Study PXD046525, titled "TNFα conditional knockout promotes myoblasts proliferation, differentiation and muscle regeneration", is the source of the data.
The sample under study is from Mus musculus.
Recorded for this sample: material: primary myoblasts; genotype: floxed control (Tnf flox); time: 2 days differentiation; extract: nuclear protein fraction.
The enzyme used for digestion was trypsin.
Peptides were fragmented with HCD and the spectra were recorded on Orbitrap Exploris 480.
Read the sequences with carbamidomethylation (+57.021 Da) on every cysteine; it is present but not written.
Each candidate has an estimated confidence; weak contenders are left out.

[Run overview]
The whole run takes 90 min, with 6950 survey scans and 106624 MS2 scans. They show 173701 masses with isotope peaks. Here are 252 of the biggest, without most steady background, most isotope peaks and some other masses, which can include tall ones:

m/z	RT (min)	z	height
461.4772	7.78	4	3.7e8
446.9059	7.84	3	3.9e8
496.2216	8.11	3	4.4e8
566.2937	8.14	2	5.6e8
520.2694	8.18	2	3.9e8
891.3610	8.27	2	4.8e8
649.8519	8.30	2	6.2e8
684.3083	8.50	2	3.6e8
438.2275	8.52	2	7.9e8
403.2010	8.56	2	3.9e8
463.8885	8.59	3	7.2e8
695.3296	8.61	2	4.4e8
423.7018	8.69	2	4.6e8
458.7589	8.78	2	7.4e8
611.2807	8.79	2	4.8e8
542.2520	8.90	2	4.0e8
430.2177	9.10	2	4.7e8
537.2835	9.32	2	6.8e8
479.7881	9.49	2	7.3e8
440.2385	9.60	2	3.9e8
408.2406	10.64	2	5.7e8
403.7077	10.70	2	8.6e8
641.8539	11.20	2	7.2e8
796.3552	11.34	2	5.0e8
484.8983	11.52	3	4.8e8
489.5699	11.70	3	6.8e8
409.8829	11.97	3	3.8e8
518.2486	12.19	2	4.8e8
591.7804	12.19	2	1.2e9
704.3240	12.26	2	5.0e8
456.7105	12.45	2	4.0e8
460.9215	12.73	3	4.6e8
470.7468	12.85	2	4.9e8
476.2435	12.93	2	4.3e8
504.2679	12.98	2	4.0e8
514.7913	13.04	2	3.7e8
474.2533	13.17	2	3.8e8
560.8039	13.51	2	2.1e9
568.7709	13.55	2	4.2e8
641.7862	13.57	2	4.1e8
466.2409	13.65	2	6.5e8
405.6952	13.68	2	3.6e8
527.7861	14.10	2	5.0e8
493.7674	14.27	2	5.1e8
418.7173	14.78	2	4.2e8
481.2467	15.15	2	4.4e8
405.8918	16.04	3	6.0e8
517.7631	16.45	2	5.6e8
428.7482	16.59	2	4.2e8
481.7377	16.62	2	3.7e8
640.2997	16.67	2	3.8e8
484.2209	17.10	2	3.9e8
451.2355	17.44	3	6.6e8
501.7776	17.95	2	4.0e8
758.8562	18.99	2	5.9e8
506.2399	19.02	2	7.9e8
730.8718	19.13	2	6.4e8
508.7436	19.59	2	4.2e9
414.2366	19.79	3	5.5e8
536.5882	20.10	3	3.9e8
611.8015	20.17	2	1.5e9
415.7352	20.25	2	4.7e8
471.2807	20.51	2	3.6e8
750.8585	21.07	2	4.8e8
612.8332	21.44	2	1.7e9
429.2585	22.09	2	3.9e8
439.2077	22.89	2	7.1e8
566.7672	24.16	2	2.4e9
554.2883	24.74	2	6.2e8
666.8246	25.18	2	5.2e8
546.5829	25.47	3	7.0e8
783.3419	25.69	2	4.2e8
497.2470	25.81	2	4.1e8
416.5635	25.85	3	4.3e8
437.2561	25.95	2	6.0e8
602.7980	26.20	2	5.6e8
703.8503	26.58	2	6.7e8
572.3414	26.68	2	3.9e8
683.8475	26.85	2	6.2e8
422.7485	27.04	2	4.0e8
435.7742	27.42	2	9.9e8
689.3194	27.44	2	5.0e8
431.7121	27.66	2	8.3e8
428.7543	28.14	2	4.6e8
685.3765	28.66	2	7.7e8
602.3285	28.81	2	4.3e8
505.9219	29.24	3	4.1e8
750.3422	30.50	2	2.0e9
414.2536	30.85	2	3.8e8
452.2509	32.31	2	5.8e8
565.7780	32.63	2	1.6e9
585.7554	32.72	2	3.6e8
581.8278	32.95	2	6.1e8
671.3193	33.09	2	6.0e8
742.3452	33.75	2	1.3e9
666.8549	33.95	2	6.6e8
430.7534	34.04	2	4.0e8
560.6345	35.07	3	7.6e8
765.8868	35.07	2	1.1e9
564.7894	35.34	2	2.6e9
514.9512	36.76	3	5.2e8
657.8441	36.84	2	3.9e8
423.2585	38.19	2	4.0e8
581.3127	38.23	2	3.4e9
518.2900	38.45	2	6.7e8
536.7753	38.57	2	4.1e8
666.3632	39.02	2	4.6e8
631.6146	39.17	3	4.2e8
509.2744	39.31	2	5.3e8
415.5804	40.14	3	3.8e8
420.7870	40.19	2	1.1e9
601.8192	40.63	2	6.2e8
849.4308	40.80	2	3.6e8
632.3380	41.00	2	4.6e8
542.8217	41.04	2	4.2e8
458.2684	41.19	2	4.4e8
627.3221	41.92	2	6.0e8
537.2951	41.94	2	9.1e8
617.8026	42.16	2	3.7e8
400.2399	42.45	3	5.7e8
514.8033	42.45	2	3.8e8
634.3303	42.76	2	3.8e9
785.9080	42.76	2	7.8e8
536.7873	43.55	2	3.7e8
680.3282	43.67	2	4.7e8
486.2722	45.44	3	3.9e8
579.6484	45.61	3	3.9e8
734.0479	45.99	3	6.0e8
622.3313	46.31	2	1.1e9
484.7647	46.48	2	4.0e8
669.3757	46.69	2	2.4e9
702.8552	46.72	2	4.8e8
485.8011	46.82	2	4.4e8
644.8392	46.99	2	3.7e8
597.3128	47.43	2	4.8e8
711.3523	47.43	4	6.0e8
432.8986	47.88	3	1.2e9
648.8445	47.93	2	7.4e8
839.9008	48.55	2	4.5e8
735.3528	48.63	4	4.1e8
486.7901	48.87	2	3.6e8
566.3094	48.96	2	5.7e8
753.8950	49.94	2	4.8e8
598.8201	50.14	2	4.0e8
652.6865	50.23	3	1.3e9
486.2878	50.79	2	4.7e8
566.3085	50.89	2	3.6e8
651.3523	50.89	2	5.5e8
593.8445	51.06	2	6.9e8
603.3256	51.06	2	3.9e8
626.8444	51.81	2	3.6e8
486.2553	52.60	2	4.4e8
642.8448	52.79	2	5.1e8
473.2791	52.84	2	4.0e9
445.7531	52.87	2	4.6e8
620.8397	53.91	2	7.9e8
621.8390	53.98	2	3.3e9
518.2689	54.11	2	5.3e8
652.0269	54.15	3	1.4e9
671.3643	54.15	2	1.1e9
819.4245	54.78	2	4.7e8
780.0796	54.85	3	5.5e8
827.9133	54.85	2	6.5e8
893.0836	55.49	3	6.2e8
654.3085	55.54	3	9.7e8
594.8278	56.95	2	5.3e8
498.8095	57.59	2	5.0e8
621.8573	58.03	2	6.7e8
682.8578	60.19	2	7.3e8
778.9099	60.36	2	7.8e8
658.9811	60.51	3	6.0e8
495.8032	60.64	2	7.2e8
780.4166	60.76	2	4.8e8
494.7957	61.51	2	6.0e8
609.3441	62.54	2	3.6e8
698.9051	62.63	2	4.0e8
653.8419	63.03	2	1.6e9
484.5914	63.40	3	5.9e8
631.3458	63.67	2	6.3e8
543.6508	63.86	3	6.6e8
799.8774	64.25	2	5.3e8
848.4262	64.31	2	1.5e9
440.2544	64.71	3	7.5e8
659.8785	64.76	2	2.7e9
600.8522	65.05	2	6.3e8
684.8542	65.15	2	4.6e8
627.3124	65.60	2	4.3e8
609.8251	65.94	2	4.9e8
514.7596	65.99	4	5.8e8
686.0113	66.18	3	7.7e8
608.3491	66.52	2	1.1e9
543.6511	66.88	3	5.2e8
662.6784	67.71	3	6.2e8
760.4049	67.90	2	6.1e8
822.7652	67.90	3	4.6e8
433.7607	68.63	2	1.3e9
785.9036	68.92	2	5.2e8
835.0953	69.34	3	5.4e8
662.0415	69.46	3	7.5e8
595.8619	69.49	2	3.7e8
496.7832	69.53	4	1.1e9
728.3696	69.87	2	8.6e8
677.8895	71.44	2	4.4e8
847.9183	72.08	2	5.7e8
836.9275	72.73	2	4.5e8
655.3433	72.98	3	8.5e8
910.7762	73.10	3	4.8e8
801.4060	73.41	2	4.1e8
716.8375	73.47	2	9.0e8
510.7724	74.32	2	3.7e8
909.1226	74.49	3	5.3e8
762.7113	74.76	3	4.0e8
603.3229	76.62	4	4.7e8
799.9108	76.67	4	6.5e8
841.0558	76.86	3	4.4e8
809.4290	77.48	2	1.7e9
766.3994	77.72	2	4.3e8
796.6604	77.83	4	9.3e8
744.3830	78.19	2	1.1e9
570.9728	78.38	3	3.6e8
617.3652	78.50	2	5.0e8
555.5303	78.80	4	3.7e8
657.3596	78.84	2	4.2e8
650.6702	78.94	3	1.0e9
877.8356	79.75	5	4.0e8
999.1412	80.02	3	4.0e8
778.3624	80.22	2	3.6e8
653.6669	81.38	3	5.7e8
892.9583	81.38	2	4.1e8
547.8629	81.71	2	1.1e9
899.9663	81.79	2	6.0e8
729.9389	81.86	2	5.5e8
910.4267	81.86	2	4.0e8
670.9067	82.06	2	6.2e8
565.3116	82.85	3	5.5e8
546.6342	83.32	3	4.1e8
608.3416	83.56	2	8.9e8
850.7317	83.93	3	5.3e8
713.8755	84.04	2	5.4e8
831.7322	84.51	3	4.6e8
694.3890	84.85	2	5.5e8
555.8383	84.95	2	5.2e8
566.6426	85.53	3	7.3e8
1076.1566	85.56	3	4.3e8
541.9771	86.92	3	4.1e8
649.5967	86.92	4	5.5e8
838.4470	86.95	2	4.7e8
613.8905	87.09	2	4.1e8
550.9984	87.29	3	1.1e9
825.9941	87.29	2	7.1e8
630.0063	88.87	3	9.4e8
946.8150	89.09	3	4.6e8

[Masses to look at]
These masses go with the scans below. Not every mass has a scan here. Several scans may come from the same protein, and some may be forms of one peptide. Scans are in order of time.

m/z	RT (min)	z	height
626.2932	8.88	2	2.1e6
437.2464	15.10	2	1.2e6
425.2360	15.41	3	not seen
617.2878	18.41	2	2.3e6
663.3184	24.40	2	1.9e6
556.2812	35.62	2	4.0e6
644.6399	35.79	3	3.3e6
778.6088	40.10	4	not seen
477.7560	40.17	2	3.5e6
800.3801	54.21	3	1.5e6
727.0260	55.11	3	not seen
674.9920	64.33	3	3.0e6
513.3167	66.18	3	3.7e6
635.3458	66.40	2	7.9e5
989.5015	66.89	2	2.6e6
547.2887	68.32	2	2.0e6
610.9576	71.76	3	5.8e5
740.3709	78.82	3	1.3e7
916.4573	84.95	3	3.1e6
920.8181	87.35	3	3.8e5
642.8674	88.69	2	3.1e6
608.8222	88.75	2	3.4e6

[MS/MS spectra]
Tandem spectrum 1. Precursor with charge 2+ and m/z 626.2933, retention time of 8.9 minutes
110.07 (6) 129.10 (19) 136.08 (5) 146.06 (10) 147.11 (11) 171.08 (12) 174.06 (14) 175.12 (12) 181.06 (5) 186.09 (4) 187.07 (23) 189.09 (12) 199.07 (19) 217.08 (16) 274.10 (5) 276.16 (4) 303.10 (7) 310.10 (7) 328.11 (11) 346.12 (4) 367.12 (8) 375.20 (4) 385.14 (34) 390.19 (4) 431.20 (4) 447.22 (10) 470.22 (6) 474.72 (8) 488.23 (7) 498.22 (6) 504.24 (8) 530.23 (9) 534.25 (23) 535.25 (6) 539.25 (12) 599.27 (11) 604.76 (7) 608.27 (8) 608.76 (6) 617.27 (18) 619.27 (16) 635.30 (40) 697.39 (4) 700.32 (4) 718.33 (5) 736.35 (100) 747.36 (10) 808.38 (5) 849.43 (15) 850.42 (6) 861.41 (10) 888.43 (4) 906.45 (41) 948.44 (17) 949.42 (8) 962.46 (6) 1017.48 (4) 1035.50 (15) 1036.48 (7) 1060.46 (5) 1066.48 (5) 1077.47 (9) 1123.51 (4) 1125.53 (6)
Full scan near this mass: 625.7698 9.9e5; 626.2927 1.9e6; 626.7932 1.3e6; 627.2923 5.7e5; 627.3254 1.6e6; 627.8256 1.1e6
Proposed sequence: ESEGLTTSGNEK (confidence 0.90)
From: Tyrosine-protein phosphatase non-receptor type 12 (Ptpn12, P35831)
What each peak is:
- 129.10: y1-H2O
- 147.11: y1
- 187.07: internal EG
- 189.09: a2
- 199.07: b2-H2O
- 217.08: b2
- 276.16: y2
- 328.11: b3-H2O
- 346.12: b3
- 385.14: b4-H2O
- 390.19: y3
- 447.22: y4
- 498.22: b5-H2O
- 534.25: y5
- 599.27: b6-H2O
- 635.30: y6
- 718.33: b7
- 736.35: y7
- 849.43: y8
- 906.45: y9
- 1017.48: y10-H2O
- 1035.50: y10

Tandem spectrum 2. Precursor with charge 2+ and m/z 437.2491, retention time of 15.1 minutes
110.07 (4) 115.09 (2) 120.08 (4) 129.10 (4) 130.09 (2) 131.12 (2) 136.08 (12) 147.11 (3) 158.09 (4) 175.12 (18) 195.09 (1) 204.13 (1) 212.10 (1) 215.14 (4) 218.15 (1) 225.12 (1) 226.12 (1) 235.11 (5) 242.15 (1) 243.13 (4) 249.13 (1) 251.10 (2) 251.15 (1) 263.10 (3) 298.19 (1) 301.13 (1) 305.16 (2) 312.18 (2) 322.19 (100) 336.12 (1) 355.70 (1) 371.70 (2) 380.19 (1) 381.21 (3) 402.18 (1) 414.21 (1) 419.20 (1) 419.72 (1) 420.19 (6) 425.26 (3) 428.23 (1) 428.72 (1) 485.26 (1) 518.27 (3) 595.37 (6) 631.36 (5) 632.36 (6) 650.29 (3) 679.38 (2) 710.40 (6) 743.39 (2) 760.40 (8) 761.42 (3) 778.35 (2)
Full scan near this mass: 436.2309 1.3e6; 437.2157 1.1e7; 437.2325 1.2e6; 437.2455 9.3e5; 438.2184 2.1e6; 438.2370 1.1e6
Proposed sequence: IEIHYAK (confidence 0.90)
From: Condensin complex subunit 2 (Ncaph, Q8C156)
What each peak is:
- 110.07: imm H
- 129.10: y1-H2O
- 130.09: y1-NH3
- 136.08: imm Y
- 147.11: y1
- 215.14: a2
- 218.15: y2
- 225.12: b2-H2O
- 243.13: b2
- 371.70: y6-H2O^2+
- 380.19: internal EIH
- 381.21: y3
- 414.21: internal IHY
- 518.27: y4
- 631.36: y5
- 760.40: y6

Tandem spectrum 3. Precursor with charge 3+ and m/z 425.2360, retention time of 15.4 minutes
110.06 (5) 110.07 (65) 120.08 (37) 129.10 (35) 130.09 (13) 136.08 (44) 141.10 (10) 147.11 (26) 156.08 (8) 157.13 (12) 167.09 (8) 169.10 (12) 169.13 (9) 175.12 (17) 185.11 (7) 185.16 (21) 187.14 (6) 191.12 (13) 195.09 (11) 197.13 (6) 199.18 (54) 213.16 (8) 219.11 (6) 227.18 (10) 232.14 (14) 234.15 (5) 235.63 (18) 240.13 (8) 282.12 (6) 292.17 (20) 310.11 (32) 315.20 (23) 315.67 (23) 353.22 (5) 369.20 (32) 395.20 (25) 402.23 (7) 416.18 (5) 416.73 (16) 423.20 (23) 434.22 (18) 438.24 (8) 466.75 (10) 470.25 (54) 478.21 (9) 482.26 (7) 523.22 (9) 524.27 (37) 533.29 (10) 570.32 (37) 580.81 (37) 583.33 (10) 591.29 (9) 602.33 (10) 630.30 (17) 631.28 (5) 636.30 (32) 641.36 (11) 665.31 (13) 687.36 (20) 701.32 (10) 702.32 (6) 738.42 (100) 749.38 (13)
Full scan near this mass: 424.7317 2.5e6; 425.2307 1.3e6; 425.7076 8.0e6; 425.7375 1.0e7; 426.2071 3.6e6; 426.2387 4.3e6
Proposed sequence: LLDGHPAPASPAK (confidence 0.99)
From: Transmembrane protein 176B (Tmem176b, Q9R1Q6)
What each peak is:
- 110.07: imm H
- 129.10: y1-H2O
- 130.09: y1-NH3
- 147.11: y1
- 199.18: a2
- 227.18: b2
- 240.13: internal APA
- 310.11: internal DGH
- 315.20: y3
- 402.23: y4
- 423.20: internal LDGH
- 438.24: y9^2+
- 466.75: y10^2+
- 524.27: y11^2+
- 570.32: y6
- 580.81: y12^2+
- 641.36: y7
- 738.42: y8

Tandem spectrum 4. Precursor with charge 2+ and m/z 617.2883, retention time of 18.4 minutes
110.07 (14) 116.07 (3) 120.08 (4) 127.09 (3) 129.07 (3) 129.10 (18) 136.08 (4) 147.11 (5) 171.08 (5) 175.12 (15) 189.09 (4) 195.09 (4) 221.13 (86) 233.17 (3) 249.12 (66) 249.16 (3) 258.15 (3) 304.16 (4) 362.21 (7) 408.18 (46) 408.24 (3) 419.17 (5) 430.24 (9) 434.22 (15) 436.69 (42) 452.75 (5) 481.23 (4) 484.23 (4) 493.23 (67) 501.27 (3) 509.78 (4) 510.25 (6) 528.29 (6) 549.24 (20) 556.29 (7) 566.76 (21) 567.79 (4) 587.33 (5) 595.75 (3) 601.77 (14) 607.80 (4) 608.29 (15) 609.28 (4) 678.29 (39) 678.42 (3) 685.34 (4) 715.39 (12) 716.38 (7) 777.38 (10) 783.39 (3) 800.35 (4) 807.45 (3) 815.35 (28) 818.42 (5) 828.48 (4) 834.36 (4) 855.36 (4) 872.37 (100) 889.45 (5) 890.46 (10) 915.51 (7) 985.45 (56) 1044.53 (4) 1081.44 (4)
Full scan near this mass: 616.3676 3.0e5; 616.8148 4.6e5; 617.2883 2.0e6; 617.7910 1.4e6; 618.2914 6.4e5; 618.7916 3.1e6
Proposed sequence: TFLGHEDCVR (confidence 0.99)
From: Phospholipase A-2-activating protein (Plaa, P27612)
What each peak is:
- 110.07: imm H
- 120.08: imm F
- 175.12: y1
- 195.09: internal GH
- 221.13: a2
- 249.12: b2
- 362.21: b3
- 408.18: y6^2+
- 434.22: y3
- 436.69: y7^2+
- 484.23: y8-H2O^2+
- 493.23: y8^2+
- 528.29: a5
- 549.24: y4
- 556.29: b5
- 566.76: y9^2+
- 608.29: parent-H2O^2+
- 678.29: y5
- 685.34: b6
- 800.35: b7
- 815.35: y6
- 872.37: y7
- 985.45: y8

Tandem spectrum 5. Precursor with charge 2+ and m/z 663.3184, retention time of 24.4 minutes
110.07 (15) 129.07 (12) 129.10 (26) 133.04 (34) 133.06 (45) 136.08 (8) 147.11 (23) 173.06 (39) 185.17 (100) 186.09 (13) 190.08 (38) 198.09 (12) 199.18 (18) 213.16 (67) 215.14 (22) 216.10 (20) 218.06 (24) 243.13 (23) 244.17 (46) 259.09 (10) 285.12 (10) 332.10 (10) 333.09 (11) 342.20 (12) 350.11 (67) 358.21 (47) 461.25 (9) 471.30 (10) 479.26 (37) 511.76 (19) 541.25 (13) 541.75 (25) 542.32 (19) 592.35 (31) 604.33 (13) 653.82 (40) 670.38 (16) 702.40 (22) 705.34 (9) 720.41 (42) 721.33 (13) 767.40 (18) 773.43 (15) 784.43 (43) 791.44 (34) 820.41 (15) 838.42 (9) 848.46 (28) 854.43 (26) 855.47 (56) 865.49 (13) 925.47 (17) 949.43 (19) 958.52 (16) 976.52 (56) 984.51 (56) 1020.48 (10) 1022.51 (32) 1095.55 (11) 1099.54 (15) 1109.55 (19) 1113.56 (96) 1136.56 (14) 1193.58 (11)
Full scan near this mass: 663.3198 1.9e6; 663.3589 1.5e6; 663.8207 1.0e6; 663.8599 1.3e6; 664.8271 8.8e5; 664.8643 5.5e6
Proposed sequence: unassigned
A peptide near this m/z would explain some peaks: VLEEANQAINPK, 2+, precursor 663.36. Ions: y1 147.11, b2 213.16, y2 244.17, b3 342.20, y3 358.21, y6 670.38, y7 784.43, y8 855.47, y9 984.51, y10 1113.56

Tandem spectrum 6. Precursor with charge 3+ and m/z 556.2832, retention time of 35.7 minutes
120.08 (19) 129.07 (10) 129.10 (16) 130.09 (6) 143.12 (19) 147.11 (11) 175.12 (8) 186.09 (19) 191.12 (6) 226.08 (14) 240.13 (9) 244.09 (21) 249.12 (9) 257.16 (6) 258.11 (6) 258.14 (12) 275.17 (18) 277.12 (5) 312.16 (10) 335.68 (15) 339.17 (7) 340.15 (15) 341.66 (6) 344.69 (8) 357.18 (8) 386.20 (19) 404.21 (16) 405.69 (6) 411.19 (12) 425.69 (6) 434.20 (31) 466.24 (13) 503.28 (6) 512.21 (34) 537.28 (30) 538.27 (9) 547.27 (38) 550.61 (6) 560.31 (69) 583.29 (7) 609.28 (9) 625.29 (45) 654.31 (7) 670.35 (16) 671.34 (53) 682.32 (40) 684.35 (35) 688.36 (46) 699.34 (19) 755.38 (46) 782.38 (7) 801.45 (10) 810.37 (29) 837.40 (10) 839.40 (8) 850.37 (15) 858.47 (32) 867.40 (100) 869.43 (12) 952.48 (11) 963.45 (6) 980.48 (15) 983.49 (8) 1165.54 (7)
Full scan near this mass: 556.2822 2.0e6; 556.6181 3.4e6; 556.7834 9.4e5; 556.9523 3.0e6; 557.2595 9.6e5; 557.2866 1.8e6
Proposed sequence: no peptide assigned
A peptide near this m/z would explain some peaks: QDIAFAYQR, 2+, precursor 556.28. Ions: y1 175.12, b2 244.09, b3 357.18, y3 466.24, y4 537.28, y5 684.35, y6 755.38, y8 983.49

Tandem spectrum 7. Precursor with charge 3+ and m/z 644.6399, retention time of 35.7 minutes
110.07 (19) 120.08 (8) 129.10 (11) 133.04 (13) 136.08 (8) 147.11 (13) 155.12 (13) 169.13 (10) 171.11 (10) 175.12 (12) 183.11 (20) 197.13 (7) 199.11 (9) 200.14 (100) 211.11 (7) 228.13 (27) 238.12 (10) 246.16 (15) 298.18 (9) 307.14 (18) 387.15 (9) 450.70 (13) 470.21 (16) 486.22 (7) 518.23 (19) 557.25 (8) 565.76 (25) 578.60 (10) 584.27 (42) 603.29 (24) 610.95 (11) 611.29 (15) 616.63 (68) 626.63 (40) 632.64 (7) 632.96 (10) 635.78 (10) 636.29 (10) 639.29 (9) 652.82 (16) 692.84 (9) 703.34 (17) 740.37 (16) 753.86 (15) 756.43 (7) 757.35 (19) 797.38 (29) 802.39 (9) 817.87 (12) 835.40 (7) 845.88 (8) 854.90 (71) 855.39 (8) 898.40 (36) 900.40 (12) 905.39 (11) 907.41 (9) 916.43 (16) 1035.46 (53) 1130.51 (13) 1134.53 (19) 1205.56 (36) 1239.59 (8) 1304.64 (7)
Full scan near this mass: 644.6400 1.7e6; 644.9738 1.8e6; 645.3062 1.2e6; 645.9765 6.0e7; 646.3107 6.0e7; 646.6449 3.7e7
Proposed sequence: TPVLEDFPQNDDEKER (confidence 0.90)
From: Condensin complex subunit 2 (Ncaph, Q8C156)
What each peak is:
- 120.08: imm F
- 171.11: a2
- 175.12: y1
- 199.11: b2
- 298.18: b3
- 557.25: y9-NH3^2+
- 565.76: y9^2+
- 578.60: y14^3+
- 610.95: y15^3+
- 611.29: y15^3+ iso1
- 639.29: y10^2+
- 802.39: b7
- 817.87: y13^2+
- 905.39: y7
- 907.41: y15-NH3^2+
- 1130.51: y9

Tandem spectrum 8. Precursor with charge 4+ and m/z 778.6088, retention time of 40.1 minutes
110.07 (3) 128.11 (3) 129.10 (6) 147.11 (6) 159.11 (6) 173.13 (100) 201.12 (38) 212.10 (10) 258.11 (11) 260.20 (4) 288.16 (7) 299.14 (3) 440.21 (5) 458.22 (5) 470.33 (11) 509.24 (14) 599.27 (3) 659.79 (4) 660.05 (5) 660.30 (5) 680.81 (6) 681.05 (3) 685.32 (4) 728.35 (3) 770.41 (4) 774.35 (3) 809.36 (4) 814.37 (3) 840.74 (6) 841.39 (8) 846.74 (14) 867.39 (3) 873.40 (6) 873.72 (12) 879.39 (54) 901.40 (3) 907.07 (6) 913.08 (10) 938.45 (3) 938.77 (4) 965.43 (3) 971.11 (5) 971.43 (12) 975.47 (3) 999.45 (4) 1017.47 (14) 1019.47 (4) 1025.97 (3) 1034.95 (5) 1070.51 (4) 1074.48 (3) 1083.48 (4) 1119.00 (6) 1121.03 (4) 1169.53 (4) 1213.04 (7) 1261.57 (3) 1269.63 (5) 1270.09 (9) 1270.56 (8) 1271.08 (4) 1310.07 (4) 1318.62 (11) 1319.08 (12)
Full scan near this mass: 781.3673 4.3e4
Proposed sequence: TVSSTPNSTAEEEAHDLTEHHNSS(ph)PLLK (confidence 0.70); alternatively TVSSTPNSTAEEEAHDLTEHHNS(ph)SPLLK (confidence 0.20)
Too few site-determining ions to place the modification firmly.
From: Tyrosine-protein phosphatase non-receptor type 12 (Ptpn12, P35831)
What each peak is, assuming the first:
- 110.07: imm H
- 129.10: y1-H2O
- 147.11: y1
- 173.13: a2
- 201.12: b2
- 212.10: internal PN
- 260.20: y2
- 288.16: b3
- 299.14: internal PNS
- 458.22: b5-H2O
- 470.33: y4
- 728.35: y12^2+
- 774.35: b8
- 879.39: y23^3+
- 913.08: y24^3+
- 971.11: y26^3+
- 975.47: y8
- 1074.48: y18-H2O^2+
- 1083.48: y18^2+
- 1119.00: y19^2+
- 1169.53: y20^2+
- 1213.04: y21^2+
- 1310.07: y23-NH3^2+

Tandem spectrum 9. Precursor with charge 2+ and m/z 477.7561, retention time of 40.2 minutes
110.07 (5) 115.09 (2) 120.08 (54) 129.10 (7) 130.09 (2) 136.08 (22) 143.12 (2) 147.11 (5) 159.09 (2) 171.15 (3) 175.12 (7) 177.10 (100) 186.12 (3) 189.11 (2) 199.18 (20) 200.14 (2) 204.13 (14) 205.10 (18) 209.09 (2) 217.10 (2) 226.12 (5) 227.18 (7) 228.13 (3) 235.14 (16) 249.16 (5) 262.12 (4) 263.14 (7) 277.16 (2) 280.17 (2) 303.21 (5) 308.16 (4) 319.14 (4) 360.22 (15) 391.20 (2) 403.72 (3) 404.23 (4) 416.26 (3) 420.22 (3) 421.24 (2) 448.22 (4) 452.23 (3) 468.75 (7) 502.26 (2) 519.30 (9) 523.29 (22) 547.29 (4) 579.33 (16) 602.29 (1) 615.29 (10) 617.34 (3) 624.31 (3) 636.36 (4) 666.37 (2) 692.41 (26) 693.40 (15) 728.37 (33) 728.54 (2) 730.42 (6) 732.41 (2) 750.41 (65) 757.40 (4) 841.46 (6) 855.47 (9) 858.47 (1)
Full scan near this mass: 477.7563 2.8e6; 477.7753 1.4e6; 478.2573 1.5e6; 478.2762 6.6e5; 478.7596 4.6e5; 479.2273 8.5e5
Proposed sequence: GFGGIYGVGK (confidence 0.99)
From: Probable aminopeptidase NPEPL1 (Npepl1, Q6NSR8)
What each peak is:
- 120.08: imm F
- 129.10: y1-H2O
- 130.09: y1-NH3
- 136.08: imm Y
- 147.11: y1
- 177.10: a2
- 186.12: y2-H2O
- 204.13: y2
- 205.10: b2
- 228.13: internal GGI
- 249.16: internal IY-CO
- 262.12: b3
- 277.16: internal IY
- 319.14: b4
- 360.22: y4
- 391.20: internal GGIY
- 468.75: parent-H2O^2+
- 523.29: y5
- 750.41: y8

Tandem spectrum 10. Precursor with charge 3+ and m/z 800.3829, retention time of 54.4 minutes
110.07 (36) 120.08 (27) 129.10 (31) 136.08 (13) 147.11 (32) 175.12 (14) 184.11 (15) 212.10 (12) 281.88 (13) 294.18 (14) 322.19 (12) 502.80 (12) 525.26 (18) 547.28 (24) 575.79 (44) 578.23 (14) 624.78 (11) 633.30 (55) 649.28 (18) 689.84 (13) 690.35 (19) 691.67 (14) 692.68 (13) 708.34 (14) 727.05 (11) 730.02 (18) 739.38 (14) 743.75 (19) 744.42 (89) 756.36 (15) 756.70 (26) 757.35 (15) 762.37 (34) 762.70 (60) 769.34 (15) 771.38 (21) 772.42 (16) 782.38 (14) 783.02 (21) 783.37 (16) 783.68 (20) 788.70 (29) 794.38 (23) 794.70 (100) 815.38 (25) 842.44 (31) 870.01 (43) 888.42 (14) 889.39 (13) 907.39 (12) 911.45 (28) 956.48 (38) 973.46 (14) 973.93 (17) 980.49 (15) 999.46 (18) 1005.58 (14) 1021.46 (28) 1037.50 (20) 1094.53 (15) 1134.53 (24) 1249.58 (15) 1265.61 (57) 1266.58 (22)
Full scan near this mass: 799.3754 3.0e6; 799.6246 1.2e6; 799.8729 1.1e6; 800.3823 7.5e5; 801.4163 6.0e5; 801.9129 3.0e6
Proposed sequence: NPDNHALCVLN(deam)GHNAFVSGSFK (confidence 0.98)
From: General transcription factor IIIC, polypeptide 3 (Gtf3c3, Q3TMP1)
What each peak is:
- 110.07: imm H
- 120.08: imm F
- 129.10: y1-H2O
- 147.11: y1
- 184.11: a2
- 212.10: b2
- 294.18: y2
- 322.19: internal HAL
- 525.26: y5
- 547.28: y10^2+
- 575.79: y11^2+
- 578.23: b5
- 624.78: y12-NH3^2+
- 633.30: y12^2+
- 649.28: b6
- 689.84: y13^2+
- 691.67: y19^3+
- 739.38: y14^2+
- 762.37: b7
- 794.38: parent-H2O^3+
- 794.70: parent-NH3^3+
- 842.44: y8
- 911.45: y17^2+
- 956.48: y9
- 1021.46: b9
- 1094.53: y20^2+
- 1134.53: b10
- 1249.58: b11
- 1265.61: y12

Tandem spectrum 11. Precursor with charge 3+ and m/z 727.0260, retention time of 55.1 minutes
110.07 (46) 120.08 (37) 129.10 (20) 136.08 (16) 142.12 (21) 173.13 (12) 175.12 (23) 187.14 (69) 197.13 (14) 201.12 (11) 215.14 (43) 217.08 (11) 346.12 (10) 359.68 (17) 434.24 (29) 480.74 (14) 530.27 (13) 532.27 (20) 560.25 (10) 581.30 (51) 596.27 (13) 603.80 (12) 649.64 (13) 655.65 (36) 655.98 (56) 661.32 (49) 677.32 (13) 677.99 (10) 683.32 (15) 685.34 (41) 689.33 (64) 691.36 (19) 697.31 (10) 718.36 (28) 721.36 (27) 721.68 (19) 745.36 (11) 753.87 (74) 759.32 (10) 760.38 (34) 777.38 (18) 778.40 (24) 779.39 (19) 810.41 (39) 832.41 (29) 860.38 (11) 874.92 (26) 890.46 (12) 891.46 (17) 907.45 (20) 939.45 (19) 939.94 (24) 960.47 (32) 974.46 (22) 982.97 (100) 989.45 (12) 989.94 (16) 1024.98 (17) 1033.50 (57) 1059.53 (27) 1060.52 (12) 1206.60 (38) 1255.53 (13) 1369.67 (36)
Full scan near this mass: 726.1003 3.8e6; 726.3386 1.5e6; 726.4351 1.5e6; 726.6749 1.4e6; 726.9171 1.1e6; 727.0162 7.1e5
Proposed sequence: ITSEELHYFVQNHFTSAR (confidence 0.99)
From: Cytochrome b-c1 complex subunit 2, mitochondrial (Uqcrc2, Q9DB77)
What each peak is:
- 110.07: imm H
- 120.08: imm F
- 136.08: imm Y
- 175.12: y1
- 187.14: a2
- 197.13: b2-H2O
- 215.14: b2
- 217.08: internal SE
- 346.12: internal SEE
- 359.68: y6^2+
- 434.24: y4
- 480.74: y8^2+
- 530.27: y9^2+
- 560.25: b5
- 581.30: y5
- 603.80: y10^2+
- 655.65: y16^3+
- 655.98: y16^3+ iso1
- 685.34: y11^2+
- 689.33: y17^3+
- 718.36: y6
- 721.36: parent-NH3^3+
- 745.36: y12-NH3^2+
- 753.87: y12^2+
- 810.41: b7
- 832.41: y7
- 874.92: y14^2+
- 939.45: y15^2+
- 960.47: y8
- 974.46: y16-NH3^2+
- 982.97: y16^2+
- 1024.98: y17-NH3^2+
- 1033.50: y17^2+
- 1059.53: y9
- 1206.60: y10
- 1369.67: y11

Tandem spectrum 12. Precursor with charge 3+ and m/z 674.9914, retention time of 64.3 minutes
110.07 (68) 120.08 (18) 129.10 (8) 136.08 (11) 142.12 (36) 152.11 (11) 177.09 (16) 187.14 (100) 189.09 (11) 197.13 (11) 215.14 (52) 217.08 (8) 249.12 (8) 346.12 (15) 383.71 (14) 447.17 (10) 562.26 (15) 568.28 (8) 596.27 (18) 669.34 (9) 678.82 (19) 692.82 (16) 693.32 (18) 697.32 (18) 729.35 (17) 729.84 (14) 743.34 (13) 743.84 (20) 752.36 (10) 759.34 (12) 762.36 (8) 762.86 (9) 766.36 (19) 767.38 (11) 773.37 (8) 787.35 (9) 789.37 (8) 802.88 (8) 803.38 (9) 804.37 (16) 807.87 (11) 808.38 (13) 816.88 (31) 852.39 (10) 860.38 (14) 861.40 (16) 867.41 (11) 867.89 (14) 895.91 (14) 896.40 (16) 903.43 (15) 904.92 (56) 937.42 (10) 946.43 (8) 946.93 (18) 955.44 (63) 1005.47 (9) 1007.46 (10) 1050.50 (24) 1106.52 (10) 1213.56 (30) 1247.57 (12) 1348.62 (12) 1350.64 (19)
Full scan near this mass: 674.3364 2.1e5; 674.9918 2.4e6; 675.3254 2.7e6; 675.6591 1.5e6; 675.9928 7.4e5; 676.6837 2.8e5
Relative to scan 11, this peptide measures about 156.10 Da lighter. Recurring here: that scan's b2. Shifted by that mass: scan 11's y6 to 562.26 (y5 here), y8 to 804.37 (y7 here), y9 to 903.43 (y8 here), y10 to 1050.50 (y9 here), y11 to 1213.56 (y10 here).
Proposed sequence: ITSEELHYFVQNHFTSA (confidence 0.99)
From: Cytochrome b-c1 complex subunit 2, mitochondrial (Uqcrc2, Q9DB77)
What each peak is:
- 110.07: imm H
- 120.08: imm F
- 136.08: imm Y
- 177.09: y2
- 187.14: a2
- 189.09: internal TS
- 197.13: b2-H2O
- 215.14: b2
- 217.08: internal SE
- 249.12: internal FT
- 346.12: internal SEE
- 447.17: internal TSEE
- 562.26: y5
- 787.35: y7-NH3
- 804.37: y7
- 861.40: y14^2+
- 895.91: y15-H2O^2+
- 896.40: y15-NH3^2+
- 903.43: y8
- 904.92: y15^2+
- 946.43: y16-H2O^2+
- 946.93: y16-NH3^2+
- 955.44: y16^2+
- 1050.50: y9
- 1213.56: y10
- 1350.64: y11

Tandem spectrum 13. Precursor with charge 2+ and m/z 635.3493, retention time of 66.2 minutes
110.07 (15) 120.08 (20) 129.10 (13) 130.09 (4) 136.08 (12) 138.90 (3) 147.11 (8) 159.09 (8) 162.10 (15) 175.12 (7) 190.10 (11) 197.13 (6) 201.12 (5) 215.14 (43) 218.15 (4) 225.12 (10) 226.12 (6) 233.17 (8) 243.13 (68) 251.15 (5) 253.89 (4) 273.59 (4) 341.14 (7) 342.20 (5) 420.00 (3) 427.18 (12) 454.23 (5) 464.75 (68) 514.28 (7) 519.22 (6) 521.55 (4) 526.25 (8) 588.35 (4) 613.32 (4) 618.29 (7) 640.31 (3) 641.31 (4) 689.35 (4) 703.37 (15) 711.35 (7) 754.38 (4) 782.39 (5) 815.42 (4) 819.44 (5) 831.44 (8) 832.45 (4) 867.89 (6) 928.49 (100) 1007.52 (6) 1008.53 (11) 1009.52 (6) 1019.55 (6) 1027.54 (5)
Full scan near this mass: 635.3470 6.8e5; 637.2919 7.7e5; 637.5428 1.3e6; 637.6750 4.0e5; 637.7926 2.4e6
Proposed sequence: ELVPQDLWAAK (confidence 0.99)
From: Integrator complex subunit 10 (Ints10, Q8K2A7)
What each peak is:
- 129.10: y1-H2O
- 130.09: y1-NH3
- 147.11: y1
- 159.09: imm W
- 197.13: internal VP
- 201.12: y2-NH3
- 215.14: a2
- 218.15: y2
- 225.12: b2-H2O
- 226.12: internal PQ
- 243.13: b2
- 341.14: internal PQD
- 342.20: b3
- 454.23: internal PQDL
- 464.75: y8^2+
- 514.28: y9^2+
- 588.35: y5
- 640.31: internal PQDLW
- 703.37: y6
- 711.35: internal PQDLWA
- 831.44: y7
- 928.49: y8
- 1027.54: y9

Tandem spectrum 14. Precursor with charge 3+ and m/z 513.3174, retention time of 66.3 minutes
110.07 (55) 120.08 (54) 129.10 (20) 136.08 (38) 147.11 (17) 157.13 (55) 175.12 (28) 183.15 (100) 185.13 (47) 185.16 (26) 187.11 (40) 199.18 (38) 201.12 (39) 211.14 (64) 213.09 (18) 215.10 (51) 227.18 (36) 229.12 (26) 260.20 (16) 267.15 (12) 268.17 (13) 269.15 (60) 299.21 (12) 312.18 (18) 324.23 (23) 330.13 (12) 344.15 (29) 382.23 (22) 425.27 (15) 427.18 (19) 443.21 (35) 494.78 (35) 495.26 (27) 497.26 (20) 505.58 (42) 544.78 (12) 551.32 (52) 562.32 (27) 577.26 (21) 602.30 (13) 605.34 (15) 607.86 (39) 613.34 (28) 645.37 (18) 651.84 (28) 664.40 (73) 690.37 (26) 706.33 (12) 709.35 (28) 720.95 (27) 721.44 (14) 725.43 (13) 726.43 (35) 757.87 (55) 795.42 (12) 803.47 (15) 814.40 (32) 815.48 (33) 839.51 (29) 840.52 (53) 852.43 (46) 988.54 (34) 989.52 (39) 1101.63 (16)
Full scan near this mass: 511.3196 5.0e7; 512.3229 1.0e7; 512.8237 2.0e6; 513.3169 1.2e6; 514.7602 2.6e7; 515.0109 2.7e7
Proposed sequence: PLLLLGQLQHLHR (confidence 0.99)
From: Probable aminopeptidase NPEPL1 (Npepl1, Q6NSR8)
What each peak is:
- 110.07: imm H
- 175.12: y1
- 183.15: a2
- 211.14: b2
- 312.18: y2
- 324.23: b3
- 425.27: y3
- 494.78: y8^2+
- 551.32: y9^2+
- 562.32: y4
- 607.86: y10^2+
- 664.40: y11^2+
- 690.37: y5
- 720.95: y12^2+
- 803.47: y6
- 988.54: y8
- 1101.63: y9

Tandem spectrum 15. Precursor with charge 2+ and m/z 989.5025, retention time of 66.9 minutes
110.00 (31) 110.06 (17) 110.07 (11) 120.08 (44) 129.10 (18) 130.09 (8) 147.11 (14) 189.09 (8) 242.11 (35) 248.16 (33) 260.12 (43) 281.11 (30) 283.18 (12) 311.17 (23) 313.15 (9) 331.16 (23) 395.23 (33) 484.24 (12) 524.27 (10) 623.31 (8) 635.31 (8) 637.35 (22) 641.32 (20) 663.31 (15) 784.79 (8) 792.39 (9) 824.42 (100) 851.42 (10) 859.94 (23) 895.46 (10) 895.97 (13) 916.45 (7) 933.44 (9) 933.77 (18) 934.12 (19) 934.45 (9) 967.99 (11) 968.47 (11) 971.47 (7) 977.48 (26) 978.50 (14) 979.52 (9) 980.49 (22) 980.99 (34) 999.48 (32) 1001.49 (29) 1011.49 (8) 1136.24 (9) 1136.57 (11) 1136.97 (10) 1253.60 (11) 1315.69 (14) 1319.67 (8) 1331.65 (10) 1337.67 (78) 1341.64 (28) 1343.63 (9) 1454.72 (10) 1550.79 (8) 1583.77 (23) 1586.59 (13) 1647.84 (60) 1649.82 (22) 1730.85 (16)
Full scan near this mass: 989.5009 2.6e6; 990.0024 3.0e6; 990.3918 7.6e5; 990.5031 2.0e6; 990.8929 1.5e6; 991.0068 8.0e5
Proposed sequence: TSAAPGGVPLQPQDLEFTK with a sodium ion in place of a proton (+21.982 Da); the site is not settled (confidence 0.90)
From: Cytochrome b-c1 complex subunit 2, mitochondrial (Uqcrc2, Q9DB77)
What each peak is:
- 120.08: imm F
- 129.10: y1-H2O
- 130.09: y1-NH3
- 147.11: y1
- 189.09: b2
- 242.11: b3-H2O
- 248.16: y2
- 260.12: b3
- 311.17: internal PGGV
- 313.15: b4-H2O
- 331.16: b4
- 395.23: y3
- 524.27: y4
- 623.31: b8-H2O
- 637.35: y5
- 641.32: b8
- 824.42: y15^2+
- 851.42: y16-NH3^2+
- 859.94: y16^2+
- 895.46: y17^2+
- 895.97: y17^2+ iso1
- 979.52: b11
- 980.49: parent-H2O^2+
- 980.99: parent-NH3^2+
- 999.48: y8
- 1319.67: y11-H2O
- 1337.67: y11
- 1341.64: b14
- 1454.72: b15
- 1550.79: y14
- 1583.77: b16
- 1647.84: y15
- 1730.85: b17

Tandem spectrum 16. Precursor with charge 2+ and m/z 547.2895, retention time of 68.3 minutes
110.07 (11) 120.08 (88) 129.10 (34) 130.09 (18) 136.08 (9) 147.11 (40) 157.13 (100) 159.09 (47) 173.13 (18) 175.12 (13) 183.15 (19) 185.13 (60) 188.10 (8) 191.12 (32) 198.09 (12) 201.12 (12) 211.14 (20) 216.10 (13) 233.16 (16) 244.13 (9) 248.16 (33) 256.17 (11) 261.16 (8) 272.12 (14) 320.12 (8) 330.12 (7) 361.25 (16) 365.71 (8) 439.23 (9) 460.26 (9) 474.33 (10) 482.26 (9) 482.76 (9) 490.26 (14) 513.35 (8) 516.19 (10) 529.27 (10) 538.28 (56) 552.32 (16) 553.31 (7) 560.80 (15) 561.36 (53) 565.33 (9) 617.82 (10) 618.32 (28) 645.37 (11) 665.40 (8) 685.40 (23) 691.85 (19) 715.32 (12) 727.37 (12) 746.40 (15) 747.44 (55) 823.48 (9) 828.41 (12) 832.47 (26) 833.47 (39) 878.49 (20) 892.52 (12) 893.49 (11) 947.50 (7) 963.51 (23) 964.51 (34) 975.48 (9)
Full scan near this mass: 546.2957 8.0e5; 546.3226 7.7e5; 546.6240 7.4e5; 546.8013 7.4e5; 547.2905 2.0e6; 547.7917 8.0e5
Proposed sequence: QSMWSLLTK (confidence 0.99)
From: Condensin complex subunit 2 (Ncaph, Q8C156)
What each peak is:
- 129.10: y1-H2O
- 130.09: y1-NH3
- 147.11: y1
- 159.09: imm W
- 188.10: a2
- 198.09: b2-H2O
- 216.10: b2
- 248.16: y2
- 330.12: b3-NH3
- 361.25: y3
- 365.71: y6-NH3^2+
- 474.33: y4
- 516.19: b4-NH3
- 538.28: parent-H2O^2+
- 561.36: y5
- 715.32: b6-H2O
- 747.44: y6
- 828.41: b7-H2O
- 878.49: y7
- 947.50: y8-H2O

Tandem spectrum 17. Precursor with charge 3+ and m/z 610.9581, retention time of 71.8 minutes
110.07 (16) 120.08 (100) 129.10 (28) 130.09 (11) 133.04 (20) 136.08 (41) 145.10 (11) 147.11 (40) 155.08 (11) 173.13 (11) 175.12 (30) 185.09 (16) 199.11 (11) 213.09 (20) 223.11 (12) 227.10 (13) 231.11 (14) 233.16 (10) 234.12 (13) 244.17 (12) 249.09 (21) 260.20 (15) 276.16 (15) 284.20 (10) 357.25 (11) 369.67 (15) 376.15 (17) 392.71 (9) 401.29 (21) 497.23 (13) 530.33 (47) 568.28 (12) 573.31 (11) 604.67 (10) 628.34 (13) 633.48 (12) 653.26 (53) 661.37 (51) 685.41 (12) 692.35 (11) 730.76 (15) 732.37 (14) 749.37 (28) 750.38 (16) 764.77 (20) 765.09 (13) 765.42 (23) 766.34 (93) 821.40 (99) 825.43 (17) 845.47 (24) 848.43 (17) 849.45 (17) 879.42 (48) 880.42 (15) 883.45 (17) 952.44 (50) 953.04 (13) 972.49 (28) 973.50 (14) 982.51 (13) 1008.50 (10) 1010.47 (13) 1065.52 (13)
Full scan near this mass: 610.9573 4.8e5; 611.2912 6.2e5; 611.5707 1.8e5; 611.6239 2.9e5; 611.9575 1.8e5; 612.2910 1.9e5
Proposed sequence: GEHEEAILMCMEIIR (confidence 0.99)
From: General transcription factor IIIC, polypeptide 3 (Gtf3c3, Q3TMP1)
What each peak is:
- 110.07: imm H
- 133.04: imm C(cam)
- 175.12: y1
- 401.29: y3
- 530.33: y4
- 653.26: b6
- 661.37: y5
- 766.34: b7
- 821.40: y6
- 879.42: b8
- 952.44: y7
- 1010.47: b9
- 1065.52: y8

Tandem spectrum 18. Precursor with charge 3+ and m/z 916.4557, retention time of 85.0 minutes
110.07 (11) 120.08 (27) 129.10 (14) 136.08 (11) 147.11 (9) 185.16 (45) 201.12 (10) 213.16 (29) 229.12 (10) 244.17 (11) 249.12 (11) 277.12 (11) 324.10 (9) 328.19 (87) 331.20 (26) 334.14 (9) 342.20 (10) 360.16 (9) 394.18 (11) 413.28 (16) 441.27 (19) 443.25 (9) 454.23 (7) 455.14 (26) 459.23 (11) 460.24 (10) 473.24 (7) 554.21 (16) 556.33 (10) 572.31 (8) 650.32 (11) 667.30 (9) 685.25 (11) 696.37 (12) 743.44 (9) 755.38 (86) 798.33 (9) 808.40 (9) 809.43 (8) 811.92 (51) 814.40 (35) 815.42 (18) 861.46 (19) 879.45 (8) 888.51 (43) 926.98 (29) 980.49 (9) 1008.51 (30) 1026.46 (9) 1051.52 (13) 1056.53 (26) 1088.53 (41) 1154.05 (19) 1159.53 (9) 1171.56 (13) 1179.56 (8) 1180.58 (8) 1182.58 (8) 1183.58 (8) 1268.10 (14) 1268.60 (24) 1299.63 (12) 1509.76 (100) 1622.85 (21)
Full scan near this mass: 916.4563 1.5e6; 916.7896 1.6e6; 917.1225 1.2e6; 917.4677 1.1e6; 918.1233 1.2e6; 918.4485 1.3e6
Proposed sequence: VLDLMCYMVLPIQDGGKPQEEPSK (confidence 0.99)
From: Integrator complex subunit 10 (Ints10, Q8K2A7)
What each peak is:
- 129.10: y1-H2O
- 136.08: imm Y
- 147.11: y1
- 185.16: a2
- 201.12: internal LD-CO
- 213.16: b2
- 229.12: internal LD
- 324.10: internal CY
- 328.19: b3
- 331.20: y3
- 342.20: internal LDL
- 360.16: internal DLM
- 394.18: internal YMV
- 413.28: a4
- 441.27: b4
- 455.14: internal MCY
- 460.24: y4
- 473.24: internal LDLM
- 572.31: b5
- 650.32: y12^2+
- 755.38: y14^2+
- 811.92: y15^2+
- 814.40: y7
- 861.46: y16^2+
- 926.98: y17^2+
- 1008.51: y18^2+
- 1026.46: b8
- 1056.53: y10
- 1088.53: y19^2+
- 1154.05: y20^2+
- 1171.56: y11
- 1268.10: y22^2+
- 1268.60: y22^2+ iso1
- 1299.63: y12
- 1509.76: y14
- 1622.85: y15

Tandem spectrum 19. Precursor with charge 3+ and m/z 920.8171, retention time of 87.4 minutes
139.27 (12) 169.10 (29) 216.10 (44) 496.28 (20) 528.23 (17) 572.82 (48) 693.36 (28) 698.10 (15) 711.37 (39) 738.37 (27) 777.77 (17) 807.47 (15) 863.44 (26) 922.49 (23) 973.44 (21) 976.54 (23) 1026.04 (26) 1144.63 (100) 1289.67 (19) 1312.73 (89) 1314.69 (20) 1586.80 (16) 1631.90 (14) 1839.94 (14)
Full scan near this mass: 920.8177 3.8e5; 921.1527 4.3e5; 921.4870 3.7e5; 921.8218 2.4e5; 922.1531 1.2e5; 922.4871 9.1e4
Proposed sequence: SQPSPTLPLPVGGGCPAPALTEEMLLK (confidence 0.90)
From: INO80 complex subunit B (Ino80b, Q99PT3)
What each peak is:
- 169.10: internal PA
- 216.10: b2
- 496.28: internal PSPTL
- 572.82: y10^2+
- 693.36: b7-H2O
- 711.37: b7
- 976.54: y8
- 1144.63: y10
- 1312.73: y12
- 1586.80: y15
- 1839.94: y18

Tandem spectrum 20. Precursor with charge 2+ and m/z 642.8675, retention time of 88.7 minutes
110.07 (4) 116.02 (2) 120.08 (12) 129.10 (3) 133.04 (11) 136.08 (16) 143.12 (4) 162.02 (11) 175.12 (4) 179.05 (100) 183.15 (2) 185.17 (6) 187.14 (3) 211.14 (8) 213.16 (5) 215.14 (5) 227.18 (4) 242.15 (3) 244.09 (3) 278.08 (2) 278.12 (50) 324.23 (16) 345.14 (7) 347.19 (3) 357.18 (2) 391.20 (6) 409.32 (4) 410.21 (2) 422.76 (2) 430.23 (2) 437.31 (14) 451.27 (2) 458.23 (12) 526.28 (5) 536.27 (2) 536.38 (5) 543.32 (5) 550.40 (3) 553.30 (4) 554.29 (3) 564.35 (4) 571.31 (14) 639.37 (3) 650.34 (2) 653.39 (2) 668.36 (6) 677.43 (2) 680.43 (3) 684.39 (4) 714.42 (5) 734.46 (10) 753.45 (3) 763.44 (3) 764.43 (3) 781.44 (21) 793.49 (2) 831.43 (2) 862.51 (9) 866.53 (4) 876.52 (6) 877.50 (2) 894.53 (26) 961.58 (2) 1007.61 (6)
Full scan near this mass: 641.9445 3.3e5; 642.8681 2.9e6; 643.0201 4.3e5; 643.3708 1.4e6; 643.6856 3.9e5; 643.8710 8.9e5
Proposed sequence: unassigned

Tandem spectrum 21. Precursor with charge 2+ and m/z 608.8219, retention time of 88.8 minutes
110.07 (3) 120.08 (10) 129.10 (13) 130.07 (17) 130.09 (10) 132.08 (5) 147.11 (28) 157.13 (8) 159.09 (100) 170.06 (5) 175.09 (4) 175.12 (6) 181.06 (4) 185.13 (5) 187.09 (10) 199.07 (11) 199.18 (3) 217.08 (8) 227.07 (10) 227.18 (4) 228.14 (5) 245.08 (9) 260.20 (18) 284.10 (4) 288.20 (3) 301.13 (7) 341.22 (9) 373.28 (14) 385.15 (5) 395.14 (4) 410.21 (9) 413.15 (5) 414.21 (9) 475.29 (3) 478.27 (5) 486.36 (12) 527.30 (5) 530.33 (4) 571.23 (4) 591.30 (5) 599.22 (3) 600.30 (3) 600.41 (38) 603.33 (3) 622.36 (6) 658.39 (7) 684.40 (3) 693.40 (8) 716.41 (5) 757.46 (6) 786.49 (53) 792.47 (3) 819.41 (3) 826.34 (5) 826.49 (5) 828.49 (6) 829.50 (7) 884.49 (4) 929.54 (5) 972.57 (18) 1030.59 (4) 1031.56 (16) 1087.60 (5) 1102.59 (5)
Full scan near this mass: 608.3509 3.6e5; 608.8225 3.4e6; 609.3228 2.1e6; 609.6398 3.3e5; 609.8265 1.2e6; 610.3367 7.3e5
Proposed sequence: EDWWNLLLK (confidence 0.99)
From: General transcription factor IIIC, polypeptide 3 (Gtf3c3, Q3TMP1)
What each peak is:
- 129.10: y1-H2O
- 130.09: y1-NH3
- 147.11: y1
- 159.09: imm W
- 199.18: internal LL-CO
- 217.08: a2
- 227.07: b2-H2O
- 227.18: internal LL
- 228.14: internal NL
- 245.08: b2
- 260.20: y2
- 301.13: internal WN
- 341.22: internal NLL
- 373.28: y3
- 413.15: b3-H2O
- 414.21: internal WNL
- 478.27: y7-NH3^2+
- 486.36: y4
- 527.30: internal WNLL
- 599.22: b4-H2O
- 600.30: internal WWNL
- 600.41: y5
- 786.49: y6
- 972.57: y7
- 1087.60: y8

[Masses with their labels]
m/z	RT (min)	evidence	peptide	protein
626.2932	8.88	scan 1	ESEGLTTSGNEK	Ptpn12
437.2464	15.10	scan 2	IEIHYAK	Ncaph
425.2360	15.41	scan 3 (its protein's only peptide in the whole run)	LLDGHPAPASPAK	Tmem176b (rests on one peptide)
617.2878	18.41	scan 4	TFLGHEDCVR	Plaa
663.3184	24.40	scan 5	unassigned	-
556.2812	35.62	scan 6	unassigned	-
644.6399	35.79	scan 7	TPVLEDFPQNDDEKER	Ncaph
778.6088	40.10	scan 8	TVSSTPNSTAEEEAHDLTEHHNSS(ph)PLLK (site uncertain)	Ptpn12
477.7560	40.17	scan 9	GFGGIYGVGK	Npepl1
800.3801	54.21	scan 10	NPDNHALCVLN(deam)GHNAFVSGSFK	Gtf3c3
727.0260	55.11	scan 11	ITSEELHYFVQNHFTSAR	Uqcrc2
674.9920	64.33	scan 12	ITSEELHYFVQNHFTSA	Uqcrc2
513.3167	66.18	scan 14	PLLLLGQLQHLHR	Npepl1
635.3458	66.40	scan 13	ELVPQDLWAAK	Ints10
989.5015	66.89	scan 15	TSAAPGGVPLQPQDLEFTK plus a sodium ion in place of a proton (+21.982 Da), site not determined	Uqcrc2
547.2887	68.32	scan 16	QSMWSLLTK	Ncaph
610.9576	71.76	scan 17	GEHEEAILMCMEIIR	Gtf3c3
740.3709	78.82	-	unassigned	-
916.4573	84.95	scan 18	VLDLMCYMVLPIQDGGKPQEEPSK	Ints10
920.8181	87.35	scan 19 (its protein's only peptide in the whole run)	SQPSPTLPLPVGGGCPAPALTEEMLLK	Ino80b (rests on one peptide)
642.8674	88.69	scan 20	unassigned	-
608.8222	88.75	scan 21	EDWWNLLLK	Gtf3c3

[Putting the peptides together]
- Scans 1 and 8: 2 peptides of Tyrosine-protein phosphatase non-receptor type 12 (Ptpn12, P35831). These scans cover residues 565-592 and 709-720 of its 775 residues.
- Scans 2, 7 and 16: 3 peptides of Condensin complex subunit 2 (Ncaph, Q8C156). These scans cover residues 46-61, 621-627 and 639-647 of its 731 residues.
- Scans 9 and 14: 2 peptides of Probable aminopeptidase NPEPL1 (Npepl1, Q6NSR8). These scans cover residues 21-33 and 224-233 of its 524 residues.
- Scans 10, 17 and 21: 3 peptides of General transcription factor IIIC, polypeptide 3 (Gtf3c3, Q3TMP1). These scans cover residues 159-173, 619-627 and 725-746 of its 882 residues.
- Scans 11, 12 and 15: 3 peptides of Cytochrome b-c1 complex subunit 2, mitochondrial (Uqcrc2, Q9DB77). These scans cover residues 24-42 and 200-217 of its 453 residues.
- Scans 13 and 18: 2 peptides of Integrator complex subunit 10 (Ints10, Q8K2A7). These scans cover residues 16-26 and 516-539 of its 710 residues.